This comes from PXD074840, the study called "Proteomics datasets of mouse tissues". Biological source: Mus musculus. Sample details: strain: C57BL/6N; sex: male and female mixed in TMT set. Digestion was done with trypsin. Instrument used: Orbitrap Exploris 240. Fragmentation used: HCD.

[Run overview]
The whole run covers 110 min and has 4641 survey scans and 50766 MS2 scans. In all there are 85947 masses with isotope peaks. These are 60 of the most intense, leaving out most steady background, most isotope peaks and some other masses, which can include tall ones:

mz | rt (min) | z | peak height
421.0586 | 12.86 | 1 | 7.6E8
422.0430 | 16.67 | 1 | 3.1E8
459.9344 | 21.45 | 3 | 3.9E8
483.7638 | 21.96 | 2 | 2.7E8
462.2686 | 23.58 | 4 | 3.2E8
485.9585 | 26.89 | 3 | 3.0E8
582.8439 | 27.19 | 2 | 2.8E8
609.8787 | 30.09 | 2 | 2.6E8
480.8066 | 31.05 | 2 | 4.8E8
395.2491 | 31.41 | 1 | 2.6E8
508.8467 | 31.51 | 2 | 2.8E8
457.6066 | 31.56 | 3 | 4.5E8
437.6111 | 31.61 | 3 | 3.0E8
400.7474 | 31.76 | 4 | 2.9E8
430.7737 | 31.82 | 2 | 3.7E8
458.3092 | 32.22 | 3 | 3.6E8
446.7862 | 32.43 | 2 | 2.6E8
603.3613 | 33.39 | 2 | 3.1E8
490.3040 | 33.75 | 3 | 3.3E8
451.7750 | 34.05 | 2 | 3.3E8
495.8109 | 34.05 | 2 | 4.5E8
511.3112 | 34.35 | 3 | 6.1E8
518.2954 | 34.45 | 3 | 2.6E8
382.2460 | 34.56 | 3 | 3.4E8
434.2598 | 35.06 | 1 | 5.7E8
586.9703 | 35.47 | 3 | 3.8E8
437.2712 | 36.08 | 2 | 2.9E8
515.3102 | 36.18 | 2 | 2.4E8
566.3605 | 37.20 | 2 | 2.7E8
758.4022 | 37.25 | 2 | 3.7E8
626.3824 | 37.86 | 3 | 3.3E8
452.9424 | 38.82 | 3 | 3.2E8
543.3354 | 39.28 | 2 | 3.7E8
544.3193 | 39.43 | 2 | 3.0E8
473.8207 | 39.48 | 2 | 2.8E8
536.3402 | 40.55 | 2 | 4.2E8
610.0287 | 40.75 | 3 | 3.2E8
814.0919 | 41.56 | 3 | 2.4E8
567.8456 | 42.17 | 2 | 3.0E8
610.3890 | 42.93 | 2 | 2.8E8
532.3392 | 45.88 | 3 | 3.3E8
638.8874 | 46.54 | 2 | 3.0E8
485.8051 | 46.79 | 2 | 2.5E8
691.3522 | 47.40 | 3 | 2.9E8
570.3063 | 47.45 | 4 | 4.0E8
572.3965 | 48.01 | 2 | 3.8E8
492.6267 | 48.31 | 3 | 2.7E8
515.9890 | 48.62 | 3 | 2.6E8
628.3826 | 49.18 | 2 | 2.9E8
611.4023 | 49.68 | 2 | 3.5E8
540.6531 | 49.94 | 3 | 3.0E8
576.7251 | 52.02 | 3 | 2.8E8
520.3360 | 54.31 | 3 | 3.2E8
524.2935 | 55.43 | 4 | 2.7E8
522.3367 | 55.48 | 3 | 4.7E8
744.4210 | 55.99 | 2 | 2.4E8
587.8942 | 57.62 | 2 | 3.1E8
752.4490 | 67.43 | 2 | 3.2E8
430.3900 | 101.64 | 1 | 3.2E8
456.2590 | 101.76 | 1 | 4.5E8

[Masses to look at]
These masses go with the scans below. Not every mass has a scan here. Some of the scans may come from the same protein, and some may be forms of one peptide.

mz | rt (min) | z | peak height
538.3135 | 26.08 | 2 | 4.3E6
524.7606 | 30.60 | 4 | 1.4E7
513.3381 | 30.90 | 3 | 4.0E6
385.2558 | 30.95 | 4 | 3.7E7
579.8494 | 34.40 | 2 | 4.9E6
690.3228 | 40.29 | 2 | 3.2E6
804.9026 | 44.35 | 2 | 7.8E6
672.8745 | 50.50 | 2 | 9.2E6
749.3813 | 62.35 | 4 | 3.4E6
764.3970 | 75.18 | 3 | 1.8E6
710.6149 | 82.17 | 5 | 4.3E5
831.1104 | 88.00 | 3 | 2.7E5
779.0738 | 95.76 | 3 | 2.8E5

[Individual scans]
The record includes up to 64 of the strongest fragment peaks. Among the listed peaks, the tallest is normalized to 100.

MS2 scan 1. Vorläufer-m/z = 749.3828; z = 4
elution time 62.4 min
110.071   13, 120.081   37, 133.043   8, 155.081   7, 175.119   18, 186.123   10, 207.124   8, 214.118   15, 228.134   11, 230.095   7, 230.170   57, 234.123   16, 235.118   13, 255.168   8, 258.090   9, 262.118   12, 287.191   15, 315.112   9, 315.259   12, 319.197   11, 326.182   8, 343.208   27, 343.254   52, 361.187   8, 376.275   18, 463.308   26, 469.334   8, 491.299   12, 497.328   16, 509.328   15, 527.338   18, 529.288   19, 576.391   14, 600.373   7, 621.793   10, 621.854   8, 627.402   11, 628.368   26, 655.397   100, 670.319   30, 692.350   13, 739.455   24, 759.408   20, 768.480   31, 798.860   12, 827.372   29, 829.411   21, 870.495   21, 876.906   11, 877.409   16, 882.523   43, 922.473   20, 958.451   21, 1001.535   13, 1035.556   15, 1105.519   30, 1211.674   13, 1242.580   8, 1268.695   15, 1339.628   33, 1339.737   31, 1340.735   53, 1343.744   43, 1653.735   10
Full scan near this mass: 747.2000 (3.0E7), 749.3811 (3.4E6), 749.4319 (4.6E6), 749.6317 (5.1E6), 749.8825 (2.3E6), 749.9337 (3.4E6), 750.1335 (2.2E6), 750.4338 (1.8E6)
Explained peaks:
175.12 y(1)+ +R
343.21 y(3)+ +PA
529.29 y(4)+ +W
692.35 y(5)+ +Y
829.41 y(6)+ +H
958.45 y(7)+ +E
1105.52 y(8)+ +F
1242.58 y(9)+ +H
621.79 y(9)++
1339.63 y(10)+ +P
670.32 y(10)++
798.86 y(12)++ +PC(cam)
1653.74 y(13)+ +G
827.37 y(13)++
876.91 y(14)++ +V
343.25 b(1)+ +(tmt)-I
527.34 b(3)+ +PS
655.40 b(4)+ +Q
768.48 b(5)+ +L
882.52 b(6)+ +N
326.18 y(3)-NH3+
509.33 b(3)-H2O+
315.26 a(1)+
627.40 a(4)+
155.08 int GP
186.12 int NV-CO
207.12 int PH-CO
214.12 int NV
228.13 int LN
230.10 int PC(cam)-CO
234.12 int NF-CO
235.12 int PH
258.09 int PC(cam)
262.12 int NF
315.11 int GPC(cam)
361.19 int VNF
110.07 imm(H)
120.08 imm(F)
133.04 imm(C(cam))
230.17 cleaved tag
877.41 y(14)++ M+1
Possible identities:
#1 (tmt)-IPSQLNVNFVGPC(cam)PHFEHYWPAR (99%)
From: Peroxisomal carnitine O-octanoyltransferase (Crot, Q9DC50)
Another precursor seems to contribute: (tmt)-GPLMMYISK(tmt) [z=2] - y(1)+ 376.28, y(2)+ 463.31, b(3)+ 497.33, y(3)+ 576.39, b(4)+ 628.37, y(4)+ 739.46, b(5)+ 759.41, y(5)+ 870.50, b(6)+ 922.47, y(6)+ 1001.54, b(7)+ 1035.56, y(8)+ 1211.67

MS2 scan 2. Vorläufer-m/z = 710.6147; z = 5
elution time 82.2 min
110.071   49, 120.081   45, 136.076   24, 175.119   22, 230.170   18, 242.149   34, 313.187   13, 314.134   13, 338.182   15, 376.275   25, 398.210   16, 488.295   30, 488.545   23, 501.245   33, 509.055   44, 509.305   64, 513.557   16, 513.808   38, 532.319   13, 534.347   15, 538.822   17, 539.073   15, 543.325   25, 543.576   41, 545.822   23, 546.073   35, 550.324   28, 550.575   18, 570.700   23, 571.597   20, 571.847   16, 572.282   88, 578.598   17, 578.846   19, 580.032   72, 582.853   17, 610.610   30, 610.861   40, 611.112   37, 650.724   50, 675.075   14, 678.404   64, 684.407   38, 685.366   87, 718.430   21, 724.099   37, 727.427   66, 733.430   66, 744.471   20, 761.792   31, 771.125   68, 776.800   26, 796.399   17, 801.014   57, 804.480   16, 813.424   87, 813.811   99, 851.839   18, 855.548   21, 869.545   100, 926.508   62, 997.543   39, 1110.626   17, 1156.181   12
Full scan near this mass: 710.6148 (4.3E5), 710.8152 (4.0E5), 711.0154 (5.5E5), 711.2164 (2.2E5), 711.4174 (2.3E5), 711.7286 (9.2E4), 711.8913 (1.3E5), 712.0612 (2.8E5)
Explained peaks:
175.12 y(1)+ +R
338.18 y(2)+ +Y
501.25 y(3)+ +Y
572.28 y(4)+ +A
685.37 y(5)+ +L
813.42 y(6)+ +Q
926.51 y(7)+ +L
997.54 y(8)+ +A
1110.63 y(9)+ +L
744.47 b(7)++
801.01 b(8)++ +L
534.35 b(8)+++
869.55 b(9)++ +H
580.03 b(9)+++
650.72 b(11)+++ +PD
684.41 b(12)+++ +T
733.43 b(13)+++ +F
1156.18 b(14)++ +I
771.13 b(14)+++
813.81 b(15)+++ +Q
796.40 y(6)-NH3+
242.15 int IQ
313.19 int QLA
314.13 int PDT
110.07 imm(H)
120.08 imm(F)
136.08 imm(Y)
230.17 cleaved tag
Possible identities:
#1 (tmt)-K(tmt)LTK(tmt)EEALHPDTFIQLALQLAYYR (99%)
From: Peroxisomal carnitine O-octanoyltransferase (Crot, Q9DC50)

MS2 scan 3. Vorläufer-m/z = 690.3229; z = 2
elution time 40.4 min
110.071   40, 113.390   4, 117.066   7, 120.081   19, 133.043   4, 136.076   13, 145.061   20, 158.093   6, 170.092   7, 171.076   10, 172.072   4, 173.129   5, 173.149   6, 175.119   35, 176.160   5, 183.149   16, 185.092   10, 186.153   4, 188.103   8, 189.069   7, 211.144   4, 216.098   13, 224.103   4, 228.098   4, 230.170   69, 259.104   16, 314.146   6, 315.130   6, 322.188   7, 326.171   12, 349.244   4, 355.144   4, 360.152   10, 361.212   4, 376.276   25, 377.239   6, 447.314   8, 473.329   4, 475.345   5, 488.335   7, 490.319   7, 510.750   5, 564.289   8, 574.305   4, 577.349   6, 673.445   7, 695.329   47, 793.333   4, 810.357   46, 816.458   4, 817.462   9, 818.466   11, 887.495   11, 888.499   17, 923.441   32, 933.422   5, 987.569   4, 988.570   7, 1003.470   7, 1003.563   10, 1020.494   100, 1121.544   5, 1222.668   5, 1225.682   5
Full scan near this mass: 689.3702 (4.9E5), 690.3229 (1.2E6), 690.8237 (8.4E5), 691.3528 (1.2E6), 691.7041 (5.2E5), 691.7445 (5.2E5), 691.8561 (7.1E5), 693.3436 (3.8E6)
Explained peaks:
175.12 y(1)+ +R
322.19 y(2)+ +F
564.29 y(4)+ +NQ
695.33 y(5)+ +M
810.36 y(6)+ +D
923.44 y(7)+ +L
1020.49 y(8)+ +P
510.75 y(8)++
1121.54 y(9)+ +T
145.06 b(2)+ +SG
259.10 b(3)+ +N
360.15 b(4)+ +T
158.09 y(1)-NH3+
793.33 y(6)-NH3+
1003.47 y(8)-NH3+
117.07 a(2)+
172.07 int GN
183.15 int PL-CO
188.10 int NT-CO
211.14 int PL
216.10 int NT
326.17 int PLD
120.08 imm(F)
Possible identities:
#1 SGNTPLDMNQFR (99%)
From: Peroxisomal carnitine O-octanoyltransferase (Crot, Q9DC50)

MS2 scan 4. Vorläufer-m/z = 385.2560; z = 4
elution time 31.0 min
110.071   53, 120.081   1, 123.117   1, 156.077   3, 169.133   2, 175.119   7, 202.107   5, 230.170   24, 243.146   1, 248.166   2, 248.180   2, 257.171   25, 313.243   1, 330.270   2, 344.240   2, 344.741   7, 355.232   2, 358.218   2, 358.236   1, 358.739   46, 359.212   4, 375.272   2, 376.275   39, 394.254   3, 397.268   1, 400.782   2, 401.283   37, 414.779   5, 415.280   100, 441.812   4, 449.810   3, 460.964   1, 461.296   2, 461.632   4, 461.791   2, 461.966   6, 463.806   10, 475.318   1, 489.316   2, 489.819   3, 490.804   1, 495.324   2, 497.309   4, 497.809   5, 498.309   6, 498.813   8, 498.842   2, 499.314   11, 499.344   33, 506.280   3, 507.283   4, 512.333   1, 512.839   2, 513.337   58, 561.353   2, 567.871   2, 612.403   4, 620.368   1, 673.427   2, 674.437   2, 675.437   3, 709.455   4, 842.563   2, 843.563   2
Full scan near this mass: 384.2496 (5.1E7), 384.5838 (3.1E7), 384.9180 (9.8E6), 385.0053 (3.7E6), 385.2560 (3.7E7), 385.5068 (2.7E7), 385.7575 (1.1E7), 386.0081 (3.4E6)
Explained peaks:
376.28 y(1)+ +K(tmt)
513.34 y(2)+ +H
257.17 y(2)++
612.40 y(3)+ +V
709.46 y(4)+ +P
355.23 y(4)++
359.21 b(1)+ +(tmt)-E
358.74 b(2)++ +K(tmt)
415.28 b(3)++ +L
463.81 b(4)++ +P
495.32 y(2)-H2O+
110.07 imm(H)
230.17 cleaved tag
Possible identities:
#1 (tmt)-EK(tmt)LPVHK(tmt) (50%)
#2 (tmt)-EK(tmt)IPVHK(tmt) (50%)
These differ only by I and L, which have the same mass.
From: Peroxisomal carnitine O-octanoyltransferase (Crot, Q9DC50) (or a close relative)

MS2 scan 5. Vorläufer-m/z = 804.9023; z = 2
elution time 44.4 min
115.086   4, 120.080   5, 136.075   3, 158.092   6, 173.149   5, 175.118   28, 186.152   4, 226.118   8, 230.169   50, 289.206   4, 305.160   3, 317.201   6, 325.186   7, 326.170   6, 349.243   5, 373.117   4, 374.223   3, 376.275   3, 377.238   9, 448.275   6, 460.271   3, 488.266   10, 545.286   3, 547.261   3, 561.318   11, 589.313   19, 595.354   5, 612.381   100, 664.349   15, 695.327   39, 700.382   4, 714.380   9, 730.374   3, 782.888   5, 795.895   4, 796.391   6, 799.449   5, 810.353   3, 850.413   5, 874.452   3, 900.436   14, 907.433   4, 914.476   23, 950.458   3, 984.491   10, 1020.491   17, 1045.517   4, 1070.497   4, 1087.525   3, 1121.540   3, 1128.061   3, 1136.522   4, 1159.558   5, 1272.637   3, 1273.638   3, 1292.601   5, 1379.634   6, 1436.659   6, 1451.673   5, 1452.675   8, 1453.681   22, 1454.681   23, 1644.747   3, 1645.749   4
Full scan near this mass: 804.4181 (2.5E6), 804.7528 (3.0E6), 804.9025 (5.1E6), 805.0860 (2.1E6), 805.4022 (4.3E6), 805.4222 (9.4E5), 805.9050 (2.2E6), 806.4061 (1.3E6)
Compared with scan 3, this peptide measures about 229.16 Da heavier. Recurring here: that scan's y(1)+, y(5)+, y(6)+, y(8)+ and y(9)+. Moved by the same mass: scan 3's b(2)+ to 374.22, b(3)+ to 488.27, b(4)+ to 589.31.
Explained peaks:
175.12 y(1)+ +R
695.33 y(5)+
810.35 y(6)+ +D
1020.49 y(8)+ +PL
1121.54 y(9)+ +T
1292.60 y(11)+ +GN
317.20 b(1)+ +(tmt)-S
374.22 b(2)+ +G
488.27 b(3)+ +N
589.31 b(4)+ +T
799.45 b(6)+ +PL
914.48 b(7)+ +D
1045.52 b(8)+ +M
1159.56 b(9)+ +N
158.09 y(1)-NH3+
305.16 y(2)-NH3+
547.26 y(4)-NH3+
289.21 a(1)+
460.27 a(3)+
561.32 a(4)+
795.90 prec-H2O++
796.39 prec-NH3++
326.17 int PLD
120.08 imm(F)
230.17 cleaved tag
Possible identities:
#1 (tmt)-SGNTPLDMNQFR (99%)
From: Peroxisomal carnitine O-octanoyltransferase (Crot, Q9DC50)

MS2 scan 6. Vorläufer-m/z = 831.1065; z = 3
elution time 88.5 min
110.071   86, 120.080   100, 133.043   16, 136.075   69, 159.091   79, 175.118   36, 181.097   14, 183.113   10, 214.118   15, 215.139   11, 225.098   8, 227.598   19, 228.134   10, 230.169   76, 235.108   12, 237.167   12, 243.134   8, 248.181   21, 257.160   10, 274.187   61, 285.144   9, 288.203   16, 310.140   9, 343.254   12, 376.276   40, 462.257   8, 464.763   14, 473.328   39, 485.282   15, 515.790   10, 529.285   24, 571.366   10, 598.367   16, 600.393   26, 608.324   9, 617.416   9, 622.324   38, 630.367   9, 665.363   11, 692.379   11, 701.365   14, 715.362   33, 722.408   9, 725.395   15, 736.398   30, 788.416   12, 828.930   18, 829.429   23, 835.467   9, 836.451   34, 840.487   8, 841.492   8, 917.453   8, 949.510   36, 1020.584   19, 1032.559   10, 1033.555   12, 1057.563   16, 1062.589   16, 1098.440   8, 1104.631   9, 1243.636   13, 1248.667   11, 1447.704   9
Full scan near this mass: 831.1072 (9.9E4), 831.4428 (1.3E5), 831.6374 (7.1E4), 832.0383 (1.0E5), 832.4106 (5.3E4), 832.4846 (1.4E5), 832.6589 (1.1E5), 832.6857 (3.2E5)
Explained peaks:
175.12 y(1)+ +R
274.19 y(2)+ +V
665.36 y(5)+ +YLD
736.40 y(6)+ +A
835.47 y(7)+ +V
949.51 y(8)+ +N
1062.59 y(9)+ +L
1248.67 y(10)+ +W
464.76 b(5)++
1057.56 b(6)+ +E
529.29 b(6)++
1243.64 b(7)+ +W
622.32 b(7)++
715.36 b(8)++ +W
828.93 b(10)++ +LN
257.16 y(2)-NH3+
136.08 imm(Y)
159.09 imm(W)
230.17 cleaved tag
829.43 b(10)++ M+1
Possible identities:
#1 (tmt)-RNWLEEWWLNVAYLDVR (99%)
From: Peroxisomal carnitine O-octanoyltransferase (Crot, Q9DC50)

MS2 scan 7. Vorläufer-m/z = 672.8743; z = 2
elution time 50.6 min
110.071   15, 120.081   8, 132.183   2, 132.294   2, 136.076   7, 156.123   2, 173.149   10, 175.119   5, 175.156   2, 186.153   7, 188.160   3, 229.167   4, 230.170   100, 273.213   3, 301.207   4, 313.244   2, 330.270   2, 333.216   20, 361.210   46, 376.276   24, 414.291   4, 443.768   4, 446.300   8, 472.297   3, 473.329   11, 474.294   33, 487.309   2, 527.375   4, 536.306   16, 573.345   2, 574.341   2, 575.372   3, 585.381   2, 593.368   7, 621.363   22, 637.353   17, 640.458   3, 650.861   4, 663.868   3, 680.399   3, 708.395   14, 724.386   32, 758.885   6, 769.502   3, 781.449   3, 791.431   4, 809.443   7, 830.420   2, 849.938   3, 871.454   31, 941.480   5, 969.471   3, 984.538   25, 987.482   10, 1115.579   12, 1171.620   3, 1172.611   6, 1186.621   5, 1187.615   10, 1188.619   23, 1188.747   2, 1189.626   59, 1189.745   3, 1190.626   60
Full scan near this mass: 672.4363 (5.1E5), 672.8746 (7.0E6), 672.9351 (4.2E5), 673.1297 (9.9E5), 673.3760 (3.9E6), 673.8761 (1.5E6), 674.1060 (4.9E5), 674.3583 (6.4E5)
Explained peaks:
376.28 y(1)+ +K(tmt)
536.31 y(2)+ +C(cam)
637.35 y(3)+ +T
724.39 y(4)+ +S
871.45 y(5)+ +F
984.54 y(6)+ +L
361.21 b(1)+ +(tmt)-M
474.29 b(2)+ +L
621.36 b(3)+ +F
708.40 b(4)+ +S
809.44 b(5)+ +T
969.47 b(6)+ +C(cam)
791.43 b(5)-H2O+
333.22 a(1)+
446.30 a(2)+
593.37 a(3)+
680.40 a(4)+
781.45 a(5)+
941.48 a(6)+
663.87 prec-H2O++
120.08 imm(F)
230.17 cleaved tag
Possible identities:
#1 (tmt)-MLFSTC(cam)K(tmt) (99%)
From: Peroxisomal carnitine O-octanoyltransferase (Crot, Q9DC50)

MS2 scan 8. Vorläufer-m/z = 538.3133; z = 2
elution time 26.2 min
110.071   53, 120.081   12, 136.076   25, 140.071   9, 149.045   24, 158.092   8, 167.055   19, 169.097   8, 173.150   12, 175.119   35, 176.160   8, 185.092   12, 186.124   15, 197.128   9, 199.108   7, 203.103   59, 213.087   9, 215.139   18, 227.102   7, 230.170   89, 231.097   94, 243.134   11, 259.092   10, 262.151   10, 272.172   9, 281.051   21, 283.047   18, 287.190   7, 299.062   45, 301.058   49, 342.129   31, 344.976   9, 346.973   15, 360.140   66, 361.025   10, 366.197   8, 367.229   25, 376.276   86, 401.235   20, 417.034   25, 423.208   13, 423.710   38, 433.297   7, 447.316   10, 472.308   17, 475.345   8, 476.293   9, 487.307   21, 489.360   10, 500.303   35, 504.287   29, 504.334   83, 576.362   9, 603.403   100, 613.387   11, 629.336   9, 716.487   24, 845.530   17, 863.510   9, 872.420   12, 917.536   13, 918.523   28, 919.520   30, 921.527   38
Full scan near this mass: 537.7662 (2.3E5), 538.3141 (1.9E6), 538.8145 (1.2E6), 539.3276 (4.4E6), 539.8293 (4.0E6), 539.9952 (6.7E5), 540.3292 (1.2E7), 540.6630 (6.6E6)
Explained peaks:
376.28 y(1)+ +K(tmt)
504.33 y(2)+ +Q
603.40 y(3)+ +V
716.49 y(4)+ +I
845.53 y(5)+ +E
231.10 b(2)+ +TE
360.14 b(3)+ +E
487.31 y(2)-NH3+
213.09 b(2)-H2O+
342.13 b(3)-H2O+
203.10 a(2)+
230.17 cleaved tag
Possible identities:
#1 TEEIVQK(tmt) (98%)
From: Peroxisomal carnitine O-octanoyltransferase (Crot, Q9DC50)

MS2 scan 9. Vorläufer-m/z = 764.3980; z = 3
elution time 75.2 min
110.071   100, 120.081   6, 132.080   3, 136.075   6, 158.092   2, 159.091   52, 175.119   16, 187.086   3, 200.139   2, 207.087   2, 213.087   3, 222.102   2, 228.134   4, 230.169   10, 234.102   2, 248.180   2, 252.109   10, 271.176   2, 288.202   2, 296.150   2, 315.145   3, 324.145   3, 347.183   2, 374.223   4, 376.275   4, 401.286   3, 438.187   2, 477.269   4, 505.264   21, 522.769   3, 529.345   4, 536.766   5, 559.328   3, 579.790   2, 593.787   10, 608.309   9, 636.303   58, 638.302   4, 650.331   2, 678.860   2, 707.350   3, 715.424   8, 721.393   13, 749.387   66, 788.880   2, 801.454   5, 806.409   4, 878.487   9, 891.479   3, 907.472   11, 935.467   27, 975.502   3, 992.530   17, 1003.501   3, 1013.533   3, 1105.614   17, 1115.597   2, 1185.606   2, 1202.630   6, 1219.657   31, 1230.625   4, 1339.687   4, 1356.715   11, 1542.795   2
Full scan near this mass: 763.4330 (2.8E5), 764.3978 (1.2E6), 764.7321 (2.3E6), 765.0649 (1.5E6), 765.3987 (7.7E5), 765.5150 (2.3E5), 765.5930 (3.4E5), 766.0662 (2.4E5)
Explained peaks:
175.12 y(1)+ +R
288.20 y(2)+ +L
401.29 y(3)+ +L
529.35 y(4)+ +Q
715.42 y(5)+ +W
878.49 y(6)+ +Y
992.53 y(7)+ +N
1105.61 y(8)+ +L
1219.66 y(9)+ +N
1356.72 y(10)+ +H
678.86 y(10)++
1542.80 y(11)+ +W
374.22 b(2)+ +(tmt)-GS
505.26 b(3)+ +M
636.30 b(4)+ +M
749.39 b(5)+ +L
935.47 b(6)+ +W
536.77 b(7)++ +H
593.79 b(8)++ +N
650.33 b(9)++ +L
707.35 b(10)++ +N
788.88 b(11)++ +Y
158.09 y(1)-NH3+
271.18 y(2)-NH3+
975.50 y(7)-NH3+
1202.63 y(9)-NH3+
1339.69 y(10)-NH3+
477.27 a(3)+
608.31 a(4)+
721.39 a(5)+
907.47 a(6)+
200.14 int NL-CO
228.13 int NL
252.11 int HN
296.15 int WH-CO
315.15 int WQ
324.15 int WH
438.19 int WHN
110.07 imm(H)
136.08 imm(Y)
159.09 imm(W)
230.17 cleaved tag
Possible identities:
#1 (tmt)-GSMMLWHNLNYWQLLR (99%)
From: Peroxisomal carnitine O-octanoyltransferase (Crot, Q9DC50)

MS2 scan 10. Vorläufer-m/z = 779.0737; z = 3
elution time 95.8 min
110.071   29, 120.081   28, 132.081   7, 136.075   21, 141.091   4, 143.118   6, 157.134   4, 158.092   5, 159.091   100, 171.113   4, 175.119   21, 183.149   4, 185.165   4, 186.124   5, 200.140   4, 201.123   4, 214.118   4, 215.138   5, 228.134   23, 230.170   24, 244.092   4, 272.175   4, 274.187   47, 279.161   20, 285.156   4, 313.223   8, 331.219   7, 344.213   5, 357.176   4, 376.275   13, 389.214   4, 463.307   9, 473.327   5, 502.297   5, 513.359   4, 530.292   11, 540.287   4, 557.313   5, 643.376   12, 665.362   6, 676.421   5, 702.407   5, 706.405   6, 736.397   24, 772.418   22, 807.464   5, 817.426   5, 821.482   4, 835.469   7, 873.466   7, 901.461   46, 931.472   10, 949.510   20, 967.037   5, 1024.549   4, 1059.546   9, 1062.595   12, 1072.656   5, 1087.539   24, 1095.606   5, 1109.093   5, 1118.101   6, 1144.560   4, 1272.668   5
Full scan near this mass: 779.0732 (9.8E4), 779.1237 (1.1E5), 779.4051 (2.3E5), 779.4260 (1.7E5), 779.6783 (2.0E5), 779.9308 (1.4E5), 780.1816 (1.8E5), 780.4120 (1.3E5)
Compared with scan 6, this peptide measures about 156.10 Da lighter. Recurring here: scan 6's y(1)+, y(2)+, y(5)+, y(6)+, y(7)+, y(8)+ and y(9)+. Moved by the same mass: scan 6's b(6)+ to 901.46 (b(5)+ here), b(7)+ to 1087.54 (b(6)+ here).
Explained peaks:
175.12 y(1)+ +R
274.19 y(2)+ +V
389.21 y(3)+ +D
502.30 y(4)+ +L
665.36 y(5)+ +Y
736.40 y(6)+ +A
835.47 y(7)+ +V
949.51 y(8)+ +N
1062.60 y(9)+ +L
344.21 b(1)+ +(tmt)-N
530.29 b(2)+ +W
643.38 b(3)+ +L
772.42 b(4)+ +E
901.46 b(5)+ +E
1087.54 b(6)+ +W
158.09 y(1)-NH3+
873.47 a(5)+
1059.55 a(6)+
143.12 int VA-CO
171.11 int VA
186.12 int NV-CO
200.14 int LN-CO
214.12 int NV
228.13 int LN
285.16 int NVA
136.08 imm(Y)
159.09 imm(W)
230.17 cleaved tag
Possible identities:
#1 (tmt)-NWLEEWWLNVAYLDVR (99%)
From: Peroxisomal carnitine O-octanoyltransferase (Crot, Q9DC50)

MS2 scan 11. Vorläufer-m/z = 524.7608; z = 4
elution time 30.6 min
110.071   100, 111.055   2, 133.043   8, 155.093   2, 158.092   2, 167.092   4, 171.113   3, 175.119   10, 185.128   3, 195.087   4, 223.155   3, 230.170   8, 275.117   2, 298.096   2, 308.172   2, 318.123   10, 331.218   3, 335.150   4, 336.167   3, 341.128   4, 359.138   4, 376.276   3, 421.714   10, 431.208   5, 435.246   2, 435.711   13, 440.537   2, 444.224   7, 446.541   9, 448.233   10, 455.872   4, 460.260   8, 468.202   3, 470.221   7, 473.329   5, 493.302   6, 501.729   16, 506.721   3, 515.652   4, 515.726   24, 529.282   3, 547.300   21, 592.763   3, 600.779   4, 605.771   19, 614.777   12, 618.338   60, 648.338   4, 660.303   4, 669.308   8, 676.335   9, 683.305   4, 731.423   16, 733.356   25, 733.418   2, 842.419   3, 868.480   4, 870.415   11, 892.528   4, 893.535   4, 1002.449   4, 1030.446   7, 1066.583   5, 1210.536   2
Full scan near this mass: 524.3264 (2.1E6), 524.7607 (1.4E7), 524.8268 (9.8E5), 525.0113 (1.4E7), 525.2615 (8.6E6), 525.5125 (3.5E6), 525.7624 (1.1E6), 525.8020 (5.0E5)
Explained peaks:
175.12 y(1)+ +R
335.15 y(2)+ +C(cam)
448.23 y(3)+ +L
618.34 y(5)+ +AV
731.42 y(6)+ +I
868.48 y(7)+ +H
1066.58 y(9)+ +PT
331.22 b(1)+ +(tmt)-T
460.26 b(2)+ +E
676.34 b(4)+ +SE
733.36 b(5)+ +G
870.42 b(6)+ +H
435.71 b(6)++
1030.45 b(7)+ +C(cam)
515.73 b(7)++
614.78 b(9)++ +PT
683.31 b(10)++ +H
455.87 b(10)+++
158.09 y(1)-NH3+
318.12 y(2)-NH3+
431.21 y(3)-NH3+
529.28 b(3)-H2O+
506.72 b(7)-H2O++
1210.54 b(9)-H2O+
605.77 b(9)-H2O++
648.34 a(4)+
842.42 a(6)+
1002.45 a(7)+
167.09 int GH-CO
171.11 int AV
185.13 int IA
195.09 int GH
298.10 int HC(cam)
336.17 int PTH
341.13 int C(cam)PT-H2O
359.14 int C(cam)PT
444.22 int AVLC(cam)
110.07 imm(H)
133.04 imm(C(cam))
230.17 cleaved tag
Possible identities:
#1 (tmt)-TESEGHC(cam)PTHIAVLC(cam)R (99%)
From: Peroxisomal carnitine O-octanoyltransferase (Crot, Q9DC50)

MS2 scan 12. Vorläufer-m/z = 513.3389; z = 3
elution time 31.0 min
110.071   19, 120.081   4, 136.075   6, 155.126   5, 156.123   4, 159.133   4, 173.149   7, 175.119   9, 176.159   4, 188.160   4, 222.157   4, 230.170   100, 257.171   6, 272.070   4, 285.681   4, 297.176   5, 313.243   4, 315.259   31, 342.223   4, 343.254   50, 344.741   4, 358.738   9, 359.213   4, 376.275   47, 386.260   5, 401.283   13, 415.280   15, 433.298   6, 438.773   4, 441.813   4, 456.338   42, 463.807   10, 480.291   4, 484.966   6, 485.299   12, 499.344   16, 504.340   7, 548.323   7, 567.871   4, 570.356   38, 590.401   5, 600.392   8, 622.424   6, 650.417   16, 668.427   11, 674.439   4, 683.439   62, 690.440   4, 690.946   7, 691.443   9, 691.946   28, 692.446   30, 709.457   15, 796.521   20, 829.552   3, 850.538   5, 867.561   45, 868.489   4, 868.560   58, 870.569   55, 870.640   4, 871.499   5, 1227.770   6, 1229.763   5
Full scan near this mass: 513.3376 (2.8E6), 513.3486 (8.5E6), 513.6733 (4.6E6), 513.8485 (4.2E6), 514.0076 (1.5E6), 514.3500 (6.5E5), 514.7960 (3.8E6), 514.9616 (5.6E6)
Explained peaks:
376.28 y(1)+ +K(tmt)
257.17 y(2)++ +H
709.46 y(4)+ +PV
590.40 y(6)++ +K(tmt)L
359.21 b(1)+ +(tmt)-E
358.74 b(2)++ +K(tmt)
829.55 b(3)+ +L
415.28 b(3)++
463.81 b(4)++ +P
691.44 y(4)-H2O+
504.34 b(5)-H2O++
110.07 imm(H)
230.17 cleaved tag
Possible identities:
#1 (tmt)-EK(tmt)LPVHK(tmt) (45%)
#2 (tmt)-EK(tmt)IPVHK(tmt) (45%)
These differ only by I and L, which have the same mass.
From: Peroxisomal carnitine O-octanoyltransferase (Crot, Q9DC50) (or a close relative)

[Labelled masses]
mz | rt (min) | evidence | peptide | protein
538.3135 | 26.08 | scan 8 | TEEIVQK(tmt) | Crot
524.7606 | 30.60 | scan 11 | (tmt)-TESEGHC(cam)PTHIAVLC(cam)R | Crot
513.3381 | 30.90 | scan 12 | (tmt)-EK(tmt)LPVHK(tmt) (I or L uncertain) | Crot (or a close relative)
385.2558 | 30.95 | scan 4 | (tmt)-EK(tmt)LPVHK(tmt) (I or L uncertain) | Crot (or a close relative)
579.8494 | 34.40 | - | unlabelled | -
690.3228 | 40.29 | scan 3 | SGNTPLDMNQFR | Crot
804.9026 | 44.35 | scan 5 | (tmt)-SGNTPLDMNQFR | Crot
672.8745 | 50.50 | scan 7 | (tmt)-MLFSTC(cam)K(tmt) | Crot
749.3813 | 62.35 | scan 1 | (tmt)-IPSQLNVNFVGPC(cam)PHFEHYWPAR | Crot
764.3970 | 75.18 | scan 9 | (tmt)-GSMMLWHNLNYWQLLR | Crot
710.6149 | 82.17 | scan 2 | (tmt)-K(tmt)LTK(tmt)EEALHPDTFIQLALQLAYYR | Crot
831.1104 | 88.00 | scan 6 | (tmt)-RNWLEEWWLNVAYLDVR | Crot
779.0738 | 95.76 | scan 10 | (tmt)-NWLEEWWLNVAYLDVR | Crot

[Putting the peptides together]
- Scans 1, 2, 3, 4, 5, 6, 7, 8, 9, 10, 11 and 12: 10 peptides of Peroxisomal carnitine O-octanoyltransferase (Crot, Q9DC50). These scans cover residues 51-57, 78-117, 125-140, 142-167, 182-197 and 407-430 of its 612 residues. 1 of the peptides could also come from a close relative.